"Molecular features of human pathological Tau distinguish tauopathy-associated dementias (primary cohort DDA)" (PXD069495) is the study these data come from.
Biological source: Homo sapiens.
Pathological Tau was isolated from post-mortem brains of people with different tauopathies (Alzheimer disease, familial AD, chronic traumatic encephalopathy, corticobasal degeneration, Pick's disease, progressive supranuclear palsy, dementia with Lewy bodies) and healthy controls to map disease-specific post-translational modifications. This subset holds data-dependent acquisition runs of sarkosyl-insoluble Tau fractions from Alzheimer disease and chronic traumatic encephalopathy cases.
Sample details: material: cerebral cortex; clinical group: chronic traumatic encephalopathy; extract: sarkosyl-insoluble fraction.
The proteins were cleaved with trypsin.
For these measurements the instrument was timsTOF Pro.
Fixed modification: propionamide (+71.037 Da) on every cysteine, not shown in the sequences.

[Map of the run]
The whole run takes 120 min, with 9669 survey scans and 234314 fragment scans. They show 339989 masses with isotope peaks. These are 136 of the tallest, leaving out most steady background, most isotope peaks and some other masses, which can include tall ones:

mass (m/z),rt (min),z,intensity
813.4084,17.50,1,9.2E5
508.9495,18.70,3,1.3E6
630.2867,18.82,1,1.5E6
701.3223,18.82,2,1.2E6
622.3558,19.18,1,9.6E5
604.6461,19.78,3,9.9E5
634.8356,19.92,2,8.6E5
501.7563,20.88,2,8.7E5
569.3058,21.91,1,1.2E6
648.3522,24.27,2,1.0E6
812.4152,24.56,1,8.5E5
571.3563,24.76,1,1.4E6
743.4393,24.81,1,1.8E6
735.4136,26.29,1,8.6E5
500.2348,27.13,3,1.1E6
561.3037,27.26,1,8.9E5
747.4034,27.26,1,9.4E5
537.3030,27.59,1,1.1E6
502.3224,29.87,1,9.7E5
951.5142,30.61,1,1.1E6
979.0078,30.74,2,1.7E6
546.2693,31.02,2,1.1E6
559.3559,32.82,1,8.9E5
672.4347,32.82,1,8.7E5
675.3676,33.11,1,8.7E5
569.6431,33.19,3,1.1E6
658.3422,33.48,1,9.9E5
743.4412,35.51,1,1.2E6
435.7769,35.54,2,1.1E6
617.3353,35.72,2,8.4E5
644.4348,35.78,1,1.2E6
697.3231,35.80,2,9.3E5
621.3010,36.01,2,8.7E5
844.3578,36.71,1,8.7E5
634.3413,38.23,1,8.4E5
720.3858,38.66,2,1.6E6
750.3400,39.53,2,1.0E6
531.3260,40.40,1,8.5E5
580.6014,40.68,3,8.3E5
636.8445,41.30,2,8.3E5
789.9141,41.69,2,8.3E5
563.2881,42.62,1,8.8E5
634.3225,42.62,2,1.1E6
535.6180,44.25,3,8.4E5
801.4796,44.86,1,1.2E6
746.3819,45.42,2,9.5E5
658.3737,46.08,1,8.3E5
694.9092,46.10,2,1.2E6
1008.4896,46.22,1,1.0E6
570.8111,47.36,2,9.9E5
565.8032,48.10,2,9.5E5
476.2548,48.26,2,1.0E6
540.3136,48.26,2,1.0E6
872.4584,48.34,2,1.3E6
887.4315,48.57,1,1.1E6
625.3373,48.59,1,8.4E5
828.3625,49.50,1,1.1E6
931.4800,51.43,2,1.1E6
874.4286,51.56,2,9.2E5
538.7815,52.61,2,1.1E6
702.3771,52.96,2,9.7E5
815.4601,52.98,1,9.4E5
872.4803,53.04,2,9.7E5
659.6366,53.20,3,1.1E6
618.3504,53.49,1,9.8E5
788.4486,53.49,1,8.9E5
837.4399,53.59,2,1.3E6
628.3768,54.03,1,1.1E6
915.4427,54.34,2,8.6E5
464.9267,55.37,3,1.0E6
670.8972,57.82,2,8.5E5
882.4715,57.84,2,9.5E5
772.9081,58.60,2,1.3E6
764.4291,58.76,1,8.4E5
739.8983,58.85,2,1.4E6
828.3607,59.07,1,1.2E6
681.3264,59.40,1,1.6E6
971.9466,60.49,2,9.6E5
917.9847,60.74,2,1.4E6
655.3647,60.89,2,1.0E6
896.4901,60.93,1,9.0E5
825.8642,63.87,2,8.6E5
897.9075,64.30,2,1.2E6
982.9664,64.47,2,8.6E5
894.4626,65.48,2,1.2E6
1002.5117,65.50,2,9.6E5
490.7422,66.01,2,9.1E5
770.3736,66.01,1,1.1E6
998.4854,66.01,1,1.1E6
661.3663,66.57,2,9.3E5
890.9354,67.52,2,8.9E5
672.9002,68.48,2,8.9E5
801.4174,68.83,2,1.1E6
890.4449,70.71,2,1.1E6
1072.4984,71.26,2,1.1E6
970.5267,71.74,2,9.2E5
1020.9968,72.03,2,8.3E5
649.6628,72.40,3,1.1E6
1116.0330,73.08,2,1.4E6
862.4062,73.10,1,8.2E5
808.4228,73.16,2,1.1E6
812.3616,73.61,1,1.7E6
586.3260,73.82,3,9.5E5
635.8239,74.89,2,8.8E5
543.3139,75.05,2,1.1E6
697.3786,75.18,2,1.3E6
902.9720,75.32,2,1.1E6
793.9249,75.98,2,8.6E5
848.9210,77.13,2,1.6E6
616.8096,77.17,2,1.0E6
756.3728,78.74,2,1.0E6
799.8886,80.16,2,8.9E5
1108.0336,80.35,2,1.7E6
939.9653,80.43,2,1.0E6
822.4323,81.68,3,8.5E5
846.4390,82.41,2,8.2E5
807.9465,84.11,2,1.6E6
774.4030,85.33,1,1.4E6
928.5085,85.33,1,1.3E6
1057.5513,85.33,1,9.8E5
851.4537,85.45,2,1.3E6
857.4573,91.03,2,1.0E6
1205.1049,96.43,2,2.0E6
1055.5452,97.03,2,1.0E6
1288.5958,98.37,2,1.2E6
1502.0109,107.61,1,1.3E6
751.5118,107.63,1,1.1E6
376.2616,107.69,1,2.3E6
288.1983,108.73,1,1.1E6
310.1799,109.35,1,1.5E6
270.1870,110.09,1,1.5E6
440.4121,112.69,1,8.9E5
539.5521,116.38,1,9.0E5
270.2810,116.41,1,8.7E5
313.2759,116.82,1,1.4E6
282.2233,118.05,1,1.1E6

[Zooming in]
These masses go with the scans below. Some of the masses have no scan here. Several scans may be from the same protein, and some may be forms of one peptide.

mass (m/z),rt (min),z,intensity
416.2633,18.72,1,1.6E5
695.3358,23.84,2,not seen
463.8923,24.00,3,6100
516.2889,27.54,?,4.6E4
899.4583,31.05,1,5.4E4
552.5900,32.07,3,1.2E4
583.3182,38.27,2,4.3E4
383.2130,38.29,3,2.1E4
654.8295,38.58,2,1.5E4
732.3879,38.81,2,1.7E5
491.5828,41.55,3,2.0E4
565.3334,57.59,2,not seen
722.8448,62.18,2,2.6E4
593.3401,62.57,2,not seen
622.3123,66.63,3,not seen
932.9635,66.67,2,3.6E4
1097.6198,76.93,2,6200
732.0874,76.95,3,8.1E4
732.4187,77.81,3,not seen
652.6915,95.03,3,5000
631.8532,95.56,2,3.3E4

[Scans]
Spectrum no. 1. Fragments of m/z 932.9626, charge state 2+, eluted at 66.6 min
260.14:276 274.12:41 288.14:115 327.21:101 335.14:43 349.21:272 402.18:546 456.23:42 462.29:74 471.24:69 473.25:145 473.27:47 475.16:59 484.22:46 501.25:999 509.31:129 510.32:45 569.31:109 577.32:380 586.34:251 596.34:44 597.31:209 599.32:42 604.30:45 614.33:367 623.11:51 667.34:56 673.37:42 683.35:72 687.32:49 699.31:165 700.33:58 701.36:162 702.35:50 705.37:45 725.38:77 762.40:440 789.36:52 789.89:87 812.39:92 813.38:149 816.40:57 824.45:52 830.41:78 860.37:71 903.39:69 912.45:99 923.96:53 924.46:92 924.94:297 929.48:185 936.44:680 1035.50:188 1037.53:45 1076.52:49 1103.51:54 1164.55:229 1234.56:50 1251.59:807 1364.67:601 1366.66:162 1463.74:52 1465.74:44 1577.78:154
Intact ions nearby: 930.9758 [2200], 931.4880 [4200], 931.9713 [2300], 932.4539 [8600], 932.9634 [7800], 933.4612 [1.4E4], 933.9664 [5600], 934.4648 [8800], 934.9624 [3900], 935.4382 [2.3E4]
Fragment matches: 260.14 is a2, 274.12 is internal VC, 288.14 is b2, 349.21 is y3, 402.18 is b3, 462.29 is y4, 473.25 is a4, 475.16 is internal CGQD, 484.22 is b4-NH3, 501.25 is b4, 577.32 is y5, 586.34 is a5, 597.31 is b5-NH3, 614.33 is b5, 673.37 is a6, 683.35 is b6-H2O, 701.36 is b6, 705.37 is y6, 762.40 is y7, 812.39 is b7-H2O, 813.38 is b7-NH3, 830.41 is b7, 912.45 is b8-NH3, 923.96 is prec-H2O 2+, 924.46 is prec-H2O 2+ isotope, 929.48 is b8, 936.44 is y8, 1035.50 is y9, 1103.51 is b9, 1164.55 is y10, 1234.56 is y11-NH3, 1251.59 is y11, 1364.67 is y12, 1463.74 is y13, 1577.78 is y14
Best match: CINVLSEVCGQDITTK 0.99

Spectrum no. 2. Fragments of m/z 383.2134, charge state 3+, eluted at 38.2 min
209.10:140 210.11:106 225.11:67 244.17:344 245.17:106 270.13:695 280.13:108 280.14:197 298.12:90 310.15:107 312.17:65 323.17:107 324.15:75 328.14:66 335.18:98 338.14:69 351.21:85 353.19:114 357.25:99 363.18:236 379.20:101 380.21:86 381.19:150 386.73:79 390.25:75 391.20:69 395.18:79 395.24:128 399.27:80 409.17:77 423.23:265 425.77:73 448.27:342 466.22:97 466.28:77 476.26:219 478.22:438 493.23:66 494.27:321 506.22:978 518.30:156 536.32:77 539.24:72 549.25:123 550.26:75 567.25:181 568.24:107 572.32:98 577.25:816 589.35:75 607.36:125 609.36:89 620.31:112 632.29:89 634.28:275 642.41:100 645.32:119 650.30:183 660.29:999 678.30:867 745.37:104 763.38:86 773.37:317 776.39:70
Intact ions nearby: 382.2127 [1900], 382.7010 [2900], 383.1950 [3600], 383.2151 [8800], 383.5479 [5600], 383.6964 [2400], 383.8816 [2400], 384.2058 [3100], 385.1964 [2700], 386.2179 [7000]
Fragment matches: 209.10 is internal AH, 244.17 is y2, 270.13 is a2, 280.13 is b5-H2O 2+, 280.14 is internal AHA, 298.12 is b2, 310.15 is internal HAT, 357.25 is y3, 381.19 is internal AHAT, 395.18 is internal WAH, 423.23 is internal HATI, 425.77 is y8 2+, 466.22 is internal WAHA, 478.22 is a4, 506.22 is b4, 577.25 is b5, 642.41 is y6, 650.30 is a6, 660.29 is b6-H2O, 678.30 is b6, 773.37 is b7-H2O
Best match: [-18.0106]-EWAHATIIPK 0.35

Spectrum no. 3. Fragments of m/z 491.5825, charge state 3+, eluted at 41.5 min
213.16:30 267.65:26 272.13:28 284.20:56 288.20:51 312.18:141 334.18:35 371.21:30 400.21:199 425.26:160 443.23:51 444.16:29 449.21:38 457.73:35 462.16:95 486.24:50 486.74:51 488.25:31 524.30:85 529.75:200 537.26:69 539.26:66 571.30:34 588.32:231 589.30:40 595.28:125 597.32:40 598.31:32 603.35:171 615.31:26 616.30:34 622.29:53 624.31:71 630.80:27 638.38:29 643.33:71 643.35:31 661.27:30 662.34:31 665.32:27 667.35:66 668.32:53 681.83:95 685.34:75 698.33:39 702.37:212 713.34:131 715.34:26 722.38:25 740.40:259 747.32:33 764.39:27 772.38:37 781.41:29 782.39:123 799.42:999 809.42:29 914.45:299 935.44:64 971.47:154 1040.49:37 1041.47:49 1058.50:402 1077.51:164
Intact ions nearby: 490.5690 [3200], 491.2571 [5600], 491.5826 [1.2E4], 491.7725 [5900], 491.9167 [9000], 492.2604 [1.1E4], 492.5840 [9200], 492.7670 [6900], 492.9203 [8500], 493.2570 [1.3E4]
Fragment matches: 213.16 is b2, 284.20 is b3, 312.18 is y2, 400.21 is y6 2+, 425.26 is y3, 449.21 is y7-NH3 2+, 457.73 is y7 2+, 486.24 is y8 2+, 488.25 is internal PNYL, 529.75 is y9 2+, 571.30 is y4-NH3, 588.32 is y4, 595.28 is y10 2+, 622.29 is y11-NH3 2+, 630.80 is y11 2+, 685.34 is y5-NH3, 702.37 is y5, 782.39 is y6-NH3, 799.42 is y6, 914.45 is y7, 971.47 is y8, 1040.49 is y9-H2O, 1041.47 is y9-NH3, 1058.50 is y9
Best match: VLAMSGDPNYLHR 0.99

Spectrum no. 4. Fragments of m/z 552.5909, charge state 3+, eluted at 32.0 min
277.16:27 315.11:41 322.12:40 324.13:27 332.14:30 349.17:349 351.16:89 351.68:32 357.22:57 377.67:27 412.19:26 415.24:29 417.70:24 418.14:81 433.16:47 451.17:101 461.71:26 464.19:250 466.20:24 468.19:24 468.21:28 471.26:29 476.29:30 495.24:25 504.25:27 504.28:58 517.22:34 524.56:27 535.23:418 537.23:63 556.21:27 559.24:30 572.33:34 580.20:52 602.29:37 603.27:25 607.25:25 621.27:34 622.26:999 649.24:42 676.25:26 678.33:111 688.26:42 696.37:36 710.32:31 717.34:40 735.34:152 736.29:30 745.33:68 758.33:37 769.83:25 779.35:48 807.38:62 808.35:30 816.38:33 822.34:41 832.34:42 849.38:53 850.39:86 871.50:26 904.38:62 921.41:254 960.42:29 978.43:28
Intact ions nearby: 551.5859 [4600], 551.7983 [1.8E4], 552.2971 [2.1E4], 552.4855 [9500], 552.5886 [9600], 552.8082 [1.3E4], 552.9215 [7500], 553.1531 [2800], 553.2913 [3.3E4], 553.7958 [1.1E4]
Fragment matches: 322.12 is internal FC, 332.14 is y2-NH3, 349.17 is y2, 357.22 is b3, 418.14 is internal CEN, 451.17 is internal EFC, 464.19 is y3, 476.29 is a4, 504.28 is b4, 517.22 is y4-H2O, 535.23 is y4, 622.26 is y5, 678.33 is b5, 717.34 is y6-H2O, 735.34 is y6, 769.83 is y12-H2O 2+, 807.38 is b6, 849.38 is y7, 904.38 is b7-NH3, 921.41 is b7, 960.42 is y8-H2O, 978.43 is y8
Best match: VKEFCENLSADCR 0.99

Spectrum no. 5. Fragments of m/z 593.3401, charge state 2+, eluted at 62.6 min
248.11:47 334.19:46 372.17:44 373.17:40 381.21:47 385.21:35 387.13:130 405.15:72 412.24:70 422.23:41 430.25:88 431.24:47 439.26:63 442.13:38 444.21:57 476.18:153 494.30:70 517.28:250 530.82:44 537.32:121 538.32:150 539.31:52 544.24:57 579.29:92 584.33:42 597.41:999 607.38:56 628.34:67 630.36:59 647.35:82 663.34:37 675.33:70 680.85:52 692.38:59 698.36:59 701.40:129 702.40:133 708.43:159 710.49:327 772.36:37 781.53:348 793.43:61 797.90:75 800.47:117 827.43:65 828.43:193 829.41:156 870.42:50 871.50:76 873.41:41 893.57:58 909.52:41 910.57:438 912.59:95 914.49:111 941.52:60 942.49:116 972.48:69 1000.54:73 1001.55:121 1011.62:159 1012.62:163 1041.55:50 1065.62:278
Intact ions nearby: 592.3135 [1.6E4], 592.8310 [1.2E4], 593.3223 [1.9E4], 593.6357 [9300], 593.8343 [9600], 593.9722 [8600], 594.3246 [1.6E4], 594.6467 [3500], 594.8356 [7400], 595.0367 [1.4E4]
Fragment matches: 248.11 is a2, 387.13 is b3-H2O, 405.15 is b3, 476.18 is b4, 597.41 is y5, 710.49 is y6, 781.53 is y7, 910.57 is y8, 1011.62 is y9
Best match: CTEALPLLVR 0.99

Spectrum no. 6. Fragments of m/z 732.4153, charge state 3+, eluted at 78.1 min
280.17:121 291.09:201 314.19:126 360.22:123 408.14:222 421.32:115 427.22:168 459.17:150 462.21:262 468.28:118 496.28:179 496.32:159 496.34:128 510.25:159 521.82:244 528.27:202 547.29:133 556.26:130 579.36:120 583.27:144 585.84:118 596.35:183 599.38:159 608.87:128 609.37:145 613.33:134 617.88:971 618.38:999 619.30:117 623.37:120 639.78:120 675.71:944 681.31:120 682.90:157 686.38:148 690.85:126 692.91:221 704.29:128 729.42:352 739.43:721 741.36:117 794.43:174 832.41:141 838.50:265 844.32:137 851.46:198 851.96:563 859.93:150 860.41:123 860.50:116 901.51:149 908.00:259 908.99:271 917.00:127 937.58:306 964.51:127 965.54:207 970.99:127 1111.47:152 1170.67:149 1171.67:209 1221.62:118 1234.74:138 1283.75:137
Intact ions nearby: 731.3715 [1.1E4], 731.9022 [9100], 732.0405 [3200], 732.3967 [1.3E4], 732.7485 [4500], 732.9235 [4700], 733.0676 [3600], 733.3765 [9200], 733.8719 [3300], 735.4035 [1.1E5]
Fragment matches: 521.82 is y9 2+, 585.84 is y10 2+, 599.38 is y5, 609.37 is b6, 675.71 is y18 3+, 692.91 is y12 2+, 851.46 is y15 2+, 908.00 is y16 2+, 937.58 is y8-H2O, 964.51 is y17 2+, 1170.67 is y10, 1171.67 is y10 isotope, 1283.75 is y11
Best match: IGPILDN[+0.9840]STLQSEVKPILEK 0.85

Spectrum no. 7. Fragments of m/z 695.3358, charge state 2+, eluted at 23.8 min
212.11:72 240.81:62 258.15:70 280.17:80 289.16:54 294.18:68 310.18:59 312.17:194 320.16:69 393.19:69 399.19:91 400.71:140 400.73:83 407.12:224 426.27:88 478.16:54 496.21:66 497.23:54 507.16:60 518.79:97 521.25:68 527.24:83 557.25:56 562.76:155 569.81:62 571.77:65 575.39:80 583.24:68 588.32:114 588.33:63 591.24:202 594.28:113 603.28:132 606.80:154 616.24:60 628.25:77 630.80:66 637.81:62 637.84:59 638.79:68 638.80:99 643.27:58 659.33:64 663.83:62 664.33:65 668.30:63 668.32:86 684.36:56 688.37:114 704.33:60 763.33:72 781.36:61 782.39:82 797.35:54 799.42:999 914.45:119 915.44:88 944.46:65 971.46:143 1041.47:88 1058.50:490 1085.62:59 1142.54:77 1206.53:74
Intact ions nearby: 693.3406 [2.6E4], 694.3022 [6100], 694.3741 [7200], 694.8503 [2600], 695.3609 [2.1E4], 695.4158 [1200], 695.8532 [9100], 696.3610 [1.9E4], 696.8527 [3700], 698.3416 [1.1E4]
Against scan 3, the neutral mass is about 83.07 Da lighter. Shared peaks include scan 3's y2, y4, y6, y7, y8 and y9.
Fragment matches: 312.17 is y2, 407.12 is internal M[+15.9949]SGD, 527.24 is b6-CH4SO, 588.32 is y4, 591.24 is b6, 603.28 is y10 2+, 638.79 is y11 2+, 782.39 is y6-NH3, 799.42 is y6, 914.45 is y7, 971.46 is y8, 1041.47 is y9-NH3, 1058.50 is y9
Best match: LAM[+15.9949]SGDPNYLHR 0.99

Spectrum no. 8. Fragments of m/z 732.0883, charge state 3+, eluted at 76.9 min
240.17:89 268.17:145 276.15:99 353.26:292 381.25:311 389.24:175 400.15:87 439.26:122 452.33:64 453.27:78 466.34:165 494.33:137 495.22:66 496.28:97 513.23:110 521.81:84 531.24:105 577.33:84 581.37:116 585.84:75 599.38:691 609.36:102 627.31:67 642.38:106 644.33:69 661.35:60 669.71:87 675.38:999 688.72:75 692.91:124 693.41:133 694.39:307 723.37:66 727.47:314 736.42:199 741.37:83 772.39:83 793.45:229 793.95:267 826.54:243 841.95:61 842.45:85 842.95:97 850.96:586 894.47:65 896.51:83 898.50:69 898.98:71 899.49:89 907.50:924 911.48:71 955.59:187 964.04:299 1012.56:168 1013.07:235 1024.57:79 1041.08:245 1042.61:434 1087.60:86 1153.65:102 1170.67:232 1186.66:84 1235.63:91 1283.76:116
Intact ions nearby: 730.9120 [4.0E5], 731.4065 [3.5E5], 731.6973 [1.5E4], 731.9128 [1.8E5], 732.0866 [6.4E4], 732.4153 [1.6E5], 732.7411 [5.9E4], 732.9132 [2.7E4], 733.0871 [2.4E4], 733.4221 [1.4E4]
Against scan 6, the neutral mass is about 0.98 Da lighter. Shared peaks include that scan's b6, y5, y9 2+, y10, y10 2+, y11 and y12 2+. Shifted by that mass, divided by the ion's charge: scan 6's y15 2+ to 850.96, y16 2+ to 907.50, y17 2+ to 964.04, y18 3+ to 675.38.
Fragment matches: 240.17 is a3, 268.17 is b3, 276.15 is y2, 353.26 is a4, 381.25 is b4, 389.24 is y3, 439.26 is internal PILD, 452.33 is internal KPIL, 453.27 is internal PILE, 466.34 is a5, 494.33 is b5, 521.81 is y9 2+, 577.33 is y10-NH3 2+, 581.37 is y5-H2O, 585.84 is y10 2+, 599.38 is y5, 609.36 is b6, 642.38 is y11 2+, 675.38 is y18 3+, 692.91 is y12 2+, 693.41 is y12 2+ isotope, 694.39 is y19 3+, 727.47 is y6, 736.42 is y13 2+, 793.45 is y14 2+, 793.95 is y14 2+ isotope, 826.54 is y7, 841.95 is y15-H2O 2+, 842.45 is y15-NH3 2+, 842.95 is y15-NH3 2+ isotope, 850.96 is y15 2+, 898.50 is y16-H2O 2+, 898.98 is y16-NH3 2+, 899.49 is y16-NH3 2+ isotope, 907.50 is y16 2+, 911.48 is b9, 955.59 is y8, 964.04 is y17 2+, 1012.56 is y18 2+, 1013.07 is y18 2+ isotope, 1024.57 is b10, 1041.08 is y19 2+, 1042.61 is y9, 1153.65 is y10-NH3, 1170.67 is y10, 1283.76 is y11
Best match: IGPILDNSTLQSEVKPILEK 0.99

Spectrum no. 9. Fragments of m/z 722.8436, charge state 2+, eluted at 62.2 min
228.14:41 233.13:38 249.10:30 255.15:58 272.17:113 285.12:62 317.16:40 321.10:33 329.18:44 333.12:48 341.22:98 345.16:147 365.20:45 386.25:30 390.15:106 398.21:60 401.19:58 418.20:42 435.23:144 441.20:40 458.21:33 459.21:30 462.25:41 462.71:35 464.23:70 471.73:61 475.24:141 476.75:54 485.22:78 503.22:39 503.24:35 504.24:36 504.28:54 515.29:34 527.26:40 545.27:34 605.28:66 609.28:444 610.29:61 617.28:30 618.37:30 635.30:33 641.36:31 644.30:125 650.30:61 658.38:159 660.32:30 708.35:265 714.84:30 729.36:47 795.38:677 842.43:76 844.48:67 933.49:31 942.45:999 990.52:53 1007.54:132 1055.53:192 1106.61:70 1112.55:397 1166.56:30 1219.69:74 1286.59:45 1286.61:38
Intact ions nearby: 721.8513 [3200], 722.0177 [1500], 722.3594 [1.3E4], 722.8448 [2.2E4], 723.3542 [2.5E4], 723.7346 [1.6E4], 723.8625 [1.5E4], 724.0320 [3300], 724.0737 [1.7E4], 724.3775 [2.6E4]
Fragment matches: 255.15 is y2-NH3, 272.17 is y2, 333.12 is b3, 345.16 is internal CGL, 390.15 is b4, 418.20 is y3-NH3, 435.23 is y3, 471.73 is y7 2+, 475.24 is a5, 485.22 is b5-H2O, 503.22 is b5, 609.28 is y4, 650.30 is b6, 708.35 is y5, 795.38 is y6, 942.45 is y7, 1055.53 is y8, 1112.55 is y9, 1286.61 is y10
Best match: SACGLFSVCYPR 0.99

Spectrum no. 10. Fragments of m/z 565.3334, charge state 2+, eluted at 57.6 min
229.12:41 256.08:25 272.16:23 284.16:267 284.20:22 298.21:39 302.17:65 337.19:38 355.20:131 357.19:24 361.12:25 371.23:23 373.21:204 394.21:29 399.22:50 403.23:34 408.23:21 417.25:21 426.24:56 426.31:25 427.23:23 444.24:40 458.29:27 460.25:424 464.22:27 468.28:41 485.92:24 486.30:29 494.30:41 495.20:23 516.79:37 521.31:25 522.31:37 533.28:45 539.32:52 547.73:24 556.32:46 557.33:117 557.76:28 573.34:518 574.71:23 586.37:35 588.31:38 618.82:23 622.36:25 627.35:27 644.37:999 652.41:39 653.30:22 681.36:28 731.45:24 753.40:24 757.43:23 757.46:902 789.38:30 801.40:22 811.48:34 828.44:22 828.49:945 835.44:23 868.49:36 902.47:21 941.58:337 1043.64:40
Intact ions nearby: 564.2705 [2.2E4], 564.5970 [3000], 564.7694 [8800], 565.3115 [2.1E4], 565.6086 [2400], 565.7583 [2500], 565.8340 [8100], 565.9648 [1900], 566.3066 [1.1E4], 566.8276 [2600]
Fragment matches: 229.12 is internal VE, 284.16 is b3-H2O, 298.21 is internal IAL, 302.17 is b3, 355.20 is b4-H2O, 373.21 is b4, 399.22 is internal LGVE, 403.23 is y3, 460.25 is y4, 468.28 is b5-H2O, 486.30 is b5, 539.32 is b6-H2O, 556.32 is y5-NH3, 557.33 is b6, 573.34 is y5, 627.35 is y6-NH3, 644.37 is y6, 652.41 is b7-H2O, 757.46 is y7, 811.48 is y8-NH3, 828.49 is y8, 941.58 is y9
Best match: STIALALGVER 0.99

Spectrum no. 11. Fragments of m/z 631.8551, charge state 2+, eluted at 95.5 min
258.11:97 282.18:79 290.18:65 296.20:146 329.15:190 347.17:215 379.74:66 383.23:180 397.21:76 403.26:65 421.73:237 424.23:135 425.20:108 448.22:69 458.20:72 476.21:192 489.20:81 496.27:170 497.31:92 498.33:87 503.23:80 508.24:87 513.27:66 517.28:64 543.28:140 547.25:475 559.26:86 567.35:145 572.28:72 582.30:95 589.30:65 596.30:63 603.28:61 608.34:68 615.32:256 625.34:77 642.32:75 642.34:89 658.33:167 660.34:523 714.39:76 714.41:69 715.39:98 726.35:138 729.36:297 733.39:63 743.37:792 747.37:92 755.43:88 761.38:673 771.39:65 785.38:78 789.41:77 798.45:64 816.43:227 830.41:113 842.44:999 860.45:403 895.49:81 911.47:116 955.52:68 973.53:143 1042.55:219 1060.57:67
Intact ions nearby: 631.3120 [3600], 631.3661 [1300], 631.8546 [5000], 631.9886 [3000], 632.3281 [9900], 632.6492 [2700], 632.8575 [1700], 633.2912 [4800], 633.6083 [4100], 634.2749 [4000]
Fragment matches: 258.11 is internal QE, 329.15 is internal AQE, 347.17 is b3, 403.26 is y4, 448.22 is a4, 458.20 is b4-H2O, 476.21 is b4, 547.25 is b5, 642.32 is b6-H2O, 660.34 is b6, 733.39 is a7, 743.37 is b7-H2O, 761.38 is b7, 842.44 is b8-H2O, 860.45 is b8, 955.52 is b9-H2O, 973.53 is b9, 1042.55 is b10-H2O, 1060.57 is b10
Best match: FAQEALTVLSLA 0.99

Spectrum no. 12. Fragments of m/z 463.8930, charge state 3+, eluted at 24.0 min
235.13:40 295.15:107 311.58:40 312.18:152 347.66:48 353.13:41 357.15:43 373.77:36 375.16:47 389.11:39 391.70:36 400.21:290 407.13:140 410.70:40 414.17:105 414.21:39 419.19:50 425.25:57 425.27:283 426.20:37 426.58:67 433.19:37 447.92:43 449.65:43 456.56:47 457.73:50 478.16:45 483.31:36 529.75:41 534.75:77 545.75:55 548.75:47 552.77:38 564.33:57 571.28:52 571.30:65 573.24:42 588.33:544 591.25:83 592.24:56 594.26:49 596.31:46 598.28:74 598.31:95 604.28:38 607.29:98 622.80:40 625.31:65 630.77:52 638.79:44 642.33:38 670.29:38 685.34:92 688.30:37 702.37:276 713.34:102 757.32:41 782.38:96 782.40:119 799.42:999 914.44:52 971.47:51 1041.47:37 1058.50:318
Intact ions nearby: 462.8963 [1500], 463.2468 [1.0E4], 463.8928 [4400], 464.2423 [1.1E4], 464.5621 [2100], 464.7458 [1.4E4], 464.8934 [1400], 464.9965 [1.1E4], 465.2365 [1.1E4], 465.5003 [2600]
Same neutral mass as scan 7, at another charge and at about the same time. Shared peaks include scan 7's b6, y2, y4, y6, y7, y8, y9 and y11 2+.
Fragment matches: 295.15 is y2-NH3, 312.18 is y2, 391.70 is y6-NH3 2+, 400.21 is y6 2+, 407.13 is internal M[+15.9949]SGD, 414.21 is internal YLH, 419.19 is b4, 425.27 is y3, 426.20 is y11 3+, 457.73 is y7 2+, 529.75 is y9 2+, 571.30 is y4-NH3, 573.24 is b6-H2O, 588.33 is y4, 591.25 is b6, 594.26 is y10-H2O 2+, 625.31 is internal PNYLH, 638.79 is y11 2+, 670.29 is b7-H2O, 685.34 is y5-NH3, 688.30 is b7, 702.37 is y5, 782.40 is y6-NH3, 799.42 is y6, 914.44 is y7, 971.47 is y8, 1041.47 is y9-NH3, 1058.50 is y9
Best match: LAM[+15.9949]SGDPNYLHR 0.99

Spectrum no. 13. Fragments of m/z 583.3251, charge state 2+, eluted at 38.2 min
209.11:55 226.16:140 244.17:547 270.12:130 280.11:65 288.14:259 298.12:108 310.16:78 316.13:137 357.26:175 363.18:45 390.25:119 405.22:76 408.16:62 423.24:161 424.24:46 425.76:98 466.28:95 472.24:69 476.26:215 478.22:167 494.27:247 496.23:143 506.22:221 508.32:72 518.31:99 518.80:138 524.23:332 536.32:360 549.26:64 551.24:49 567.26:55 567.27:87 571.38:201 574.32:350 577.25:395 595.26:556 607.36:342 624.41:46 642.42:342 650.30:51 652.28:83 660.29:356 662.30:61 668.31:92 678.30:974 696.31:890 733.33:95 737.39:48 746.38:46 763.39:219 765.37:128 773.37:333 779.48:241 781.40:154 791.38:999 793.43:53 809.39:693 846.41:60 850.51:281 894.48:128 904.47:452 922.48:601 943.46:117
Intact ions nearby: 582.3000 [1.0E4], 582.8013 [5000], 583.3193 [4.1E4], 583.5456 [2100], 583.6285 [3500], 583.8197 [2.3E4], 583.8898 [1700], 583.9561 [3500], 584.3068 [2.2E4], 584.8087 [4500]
Fragment matches: 226.16 is y2-H2O, 244.17 is y2, 288.14 is a2, 298.12 is b2-H2O, 316.13 is b2, 390.25 is y7 2+, 423.24 is internal HATI, 425.76 is y8 2+, 496.23 is a4, 506.22 is b4-H2O, 518.80 is y9 2+, 524.23 is b4, 571.38 is y5, 574.32 is prec-H2O 2+, 577.25 is b5-H2O, 595.26 is b5, 624.41 is y6-H2O, 642.42 is y6, 668.31 is a6, 678.30 is b6-H2O, 696.31 is b6, 779.48 is y7, 781.40 is a7, 791.38 is b7-H2O, 809.39 is b7, 850.51 is y8, 894.48 is a8, 904.47 is b8-H2O, 922.48 is b8
Best match: EWAHATIIPK 0.99

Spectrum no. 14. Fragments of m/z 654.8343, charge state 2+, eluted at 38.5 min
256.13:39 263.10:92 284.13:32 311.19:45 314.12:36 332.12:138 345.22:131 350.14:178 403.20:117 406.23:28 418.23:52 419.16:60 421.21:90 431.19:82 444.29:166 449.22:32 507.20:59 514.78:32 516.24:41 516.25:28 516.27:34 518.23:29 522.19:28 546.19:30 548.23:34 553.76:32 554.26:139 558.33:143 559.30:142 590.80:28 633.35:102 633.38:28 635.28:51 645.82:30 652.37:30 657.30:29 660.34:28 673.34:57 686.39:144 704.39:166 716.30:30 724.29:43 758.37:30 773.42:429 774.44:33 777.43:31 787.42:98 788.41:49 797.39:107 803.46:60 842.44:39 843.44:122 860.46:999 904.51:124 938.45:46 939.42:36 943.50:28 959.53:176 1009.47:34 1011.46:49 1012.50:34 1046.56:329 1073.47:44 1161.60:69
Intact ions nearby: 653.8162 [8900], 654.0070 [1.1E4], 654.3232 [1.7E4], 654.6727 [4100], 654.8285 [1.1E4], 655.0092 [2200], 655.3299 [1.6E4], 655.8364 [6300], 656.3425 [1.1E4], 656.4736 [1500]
Fragment matches: 263.10 is b2, 332.12 is b3-H2O, 345.22 is y3, 350.14 is b3, 431.19 is b4-H2O, 444.29 is y4, 514.78 is y10-H2O 2+, 518.23 is b5-H2O, 558.33 is y5, 645.82 is prec-H2O 2+, 686.39 is y6, 773.42 is y7, 842.44 is y8-H2O, 843.44 is y8-NH3, 860.46 is y8, 959.53 is y9, 1046.56 is y10, 1161.60 is y11
Best match: FDSVSSQNVGLR 0.99

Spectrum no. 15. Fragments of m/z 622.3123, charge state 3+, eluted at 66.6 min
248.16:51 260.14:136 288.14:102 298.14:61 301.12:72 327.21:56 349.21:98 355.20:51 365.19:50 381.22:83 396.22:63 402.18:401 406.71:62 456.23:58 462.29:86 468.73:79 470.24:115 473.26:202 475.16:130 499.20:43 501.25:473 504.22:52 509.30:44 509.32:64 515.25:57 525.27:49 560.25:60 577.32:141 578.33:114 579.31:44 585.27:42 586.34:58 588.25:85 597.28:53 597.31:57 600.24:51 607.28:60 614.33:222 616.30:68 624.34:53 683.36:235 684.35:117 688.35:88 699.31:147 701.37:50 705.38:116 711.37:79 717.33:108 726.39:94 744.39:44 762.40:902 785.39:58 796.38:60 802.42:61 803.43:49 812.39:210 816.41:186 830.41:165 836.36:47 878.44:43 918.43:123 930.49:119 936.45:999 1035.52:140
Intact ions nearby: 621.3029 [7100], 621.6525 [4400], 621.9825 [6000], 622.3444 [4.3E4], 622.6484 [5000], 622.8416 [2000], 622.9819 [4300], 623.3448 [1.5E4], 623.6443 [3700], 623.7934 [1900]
The same neutral mass as scan 1, at another charge and at about the same time. Recurring here: that scan's b7, y3, y4, y5, y6, y7, y8 and y9.
Fragment matches: 248.16 is y2, 260.14 is a2, 288.14 is b2, 301.12 is internal GQD, 349.21 is y3, 402.18 is b3, 462.29 is y4, 468.73 is y8 2+, 473.26 is a4, 475.16 is internal CGQD, 501.25 is b4, 577.32 is y5, 586.34 is a5, 597.31 is b5-NH3, 614.33 is b5, 683.36 is b6-H2O, 688.35 is y6-NH3, 701.37 is b6, 705.38 is y6, 744.39 is y7-H2O, 762.40 is y7, 802.42 is a7, 812.39 is b7-H2O, 830.41 is b7, 918.43 is y8-H2O, 936.45 is y8, 1035.52 is y9
Best match: CINVLSEVCGQDITTK 0.99

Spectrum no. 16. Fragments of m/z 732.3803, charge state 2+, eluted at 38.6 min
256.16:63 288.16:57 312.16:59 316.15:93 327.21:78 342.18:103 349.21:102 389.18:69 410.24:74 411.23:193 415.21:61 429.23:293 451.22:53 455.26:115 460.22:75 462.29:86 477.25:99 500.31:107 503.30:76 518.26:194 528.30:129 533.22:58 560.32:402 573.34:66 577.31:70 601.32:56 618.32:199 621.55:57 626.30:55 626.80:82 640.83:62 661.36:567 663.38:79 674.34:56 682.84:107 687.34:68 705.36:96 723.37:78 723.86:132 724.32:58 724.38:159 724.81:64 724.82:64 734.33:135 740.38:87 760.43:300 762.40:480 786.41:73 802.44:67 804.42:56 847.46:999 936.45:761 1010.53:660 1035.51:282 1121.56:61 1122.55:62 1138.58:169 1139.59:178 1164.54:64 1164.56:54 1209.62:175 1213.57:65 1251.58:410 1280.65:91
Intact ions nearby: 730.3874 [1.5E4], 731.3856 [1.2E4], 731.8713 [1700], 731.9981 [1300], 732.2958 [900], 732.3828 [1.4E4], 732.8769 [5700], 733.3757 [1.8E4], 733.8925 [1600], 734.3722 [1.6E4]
Compared with scan 1, this peptide measures about 401.16 Da lighter. Recurring here: that scan's y3, y4, y5, y7, y8, y9, y10 and y11. Moved by the same mass: scan 1's b7 to 429.23 (b4 here), b8 to 528.30 (b5 here).
Fragment matches: 316.15 is internal SEV, 349.21 is y3, 411.23 is b4-H2O, 429.23 is b4, 460.22 is y8-NH3 2+, 462.29 is y4, 500.31 is a5, 518.26 is y9 2+, 528.30 is b5, 577.31 is y5, 626.30 is y11 2+, 682.84 is y12 2+, 723.37 is prec-H2O 2+, 723.86 is prec-NH3 2+, 762.40 is y7, 936.45 is y8, 1035.51 is y9, 1164.56 is y10, 1251.58 is y11
Best match: VLSEVCGQDITTK 0.99

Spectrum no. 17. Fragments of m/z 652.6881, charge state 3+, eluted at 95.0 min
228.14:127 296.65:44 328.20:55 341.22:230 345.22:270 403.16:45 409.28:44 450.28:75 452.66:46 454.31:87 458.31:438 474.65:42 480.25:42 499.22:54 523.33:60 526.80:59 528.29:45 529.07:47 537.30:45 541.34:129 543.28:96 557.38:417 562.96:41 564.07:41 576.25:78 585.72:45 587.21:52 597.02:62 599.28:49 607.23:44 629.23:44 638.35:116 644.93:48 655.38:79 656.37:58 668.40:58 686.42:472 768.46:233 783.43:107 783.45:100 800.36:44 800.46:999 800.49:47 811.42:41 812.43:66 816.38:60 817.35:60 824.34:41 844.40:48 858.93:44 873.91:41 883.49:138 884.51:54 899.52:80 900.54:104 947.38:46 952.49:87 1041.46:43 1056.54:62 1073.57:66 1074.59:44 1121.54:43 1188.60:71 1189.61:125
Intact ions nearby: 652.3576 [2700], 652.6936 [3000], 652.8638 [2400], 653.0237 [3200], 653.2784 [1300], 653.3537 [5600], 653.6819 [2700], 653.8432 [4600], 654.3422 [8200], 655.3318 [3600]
Fragment matches: 228.14 is b2, 328.20 is y3-NH3, 341.22 is b3, 345.22 is y3, 403.16 is internal LDC, 454.31 is b4, 458.31 is y4, 523.33 is b5-H2O, 528.29 is y9-H2O 2+, 537.30 is y9 2+, 541.34 is b5, 557.38 is y5, 638.35 is b6-NH3, 655.38 is b6, 668.40 is y6-H2O, 686.42 is y6, 768.46 is b7, 783.43 is y7-NH3, 800.46 is y7, 883.49 is b8, 899.52 is y8, 1056.54 is y9-NH3, 1073.57 is y9, 1188.60 is y10
Best match: LNIISNLDCVNEVIGIR 0.99

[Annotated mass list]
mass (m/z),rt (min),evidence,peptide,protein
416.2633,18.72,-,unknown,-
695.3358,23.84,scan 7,LAM[+15.9949]SGDPNYLHR,PPP2R1A
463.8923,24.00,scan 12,LAM[+15.9949]SGDPNYLHR,PPP2R1A
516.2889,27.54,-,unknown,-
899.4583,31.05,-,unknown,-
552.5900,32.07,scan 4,VKEFCENLSADCR,PPP2R1A
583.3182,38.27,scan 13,EWAHATIIPK,PPP2R1A
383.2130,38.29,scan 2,[-18.0106]-EWAHATIIPK (only a guess),"PPP2R1A, if the peptide is right"
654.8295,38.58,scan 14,FDSVSSQNVGLR,IPO5
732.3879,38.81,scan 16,VLSEVCGQDITTK,PPP2R1A
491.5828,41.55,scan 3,VLAMSGDPNYLHR,PPP2R1A
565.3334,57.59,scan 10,STIALALGVER,PPP2R1A (or a close relative)
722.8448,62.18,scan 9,SACGLFSVCYPR,PPP2R1A (or a close relative)
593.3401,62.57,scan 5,CTEALPLLVR,IPO5
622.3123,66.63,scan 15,CINVLSEVCGQDITTK,PPP2R1A
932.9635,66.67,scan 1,CINVLSEVCGQDITTK,PPP2R1A
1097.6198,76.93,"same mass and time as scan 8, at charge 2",IGPILDNSTLQSEVKPILEK,PPP2R1A
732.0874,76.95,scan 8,IGPILDNSTLQSEVKPILEK,PPP2R1A
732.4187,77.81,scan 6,IGPILDN[+0.9840]STLQSEVKPILEK,PPP2R1A
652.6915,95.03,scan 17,LNIISNLDCVNEVIGIR,PPP2R1A (or a close relative)
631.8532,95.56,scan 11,FAQEALTVLSLA,PPP2R1A

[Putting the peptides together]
- Scans 1, 3, 4, 6, 7, 8, 9, 10, 11, 12, 13, 15, 16 and 17: 11 peptides of Serine/threonine-protein phosphatase 2A 65 kDa regulatory subunit A alpha isoform (PPP2R1A, P30153). These scans cover residues 36-46, 146-157, 306-318, 382-398, 476-498, 504-519, 547-566 and 578-589 of its 589 residues. 3 of the peptides could also come from a close relative. Scan 2 may belong here too.
- Scans 5 and 14: 2 peptides of Importin-5 (IPO5, O00410). These scans cover residues 137-148 and 944-953 of its 1097 residues.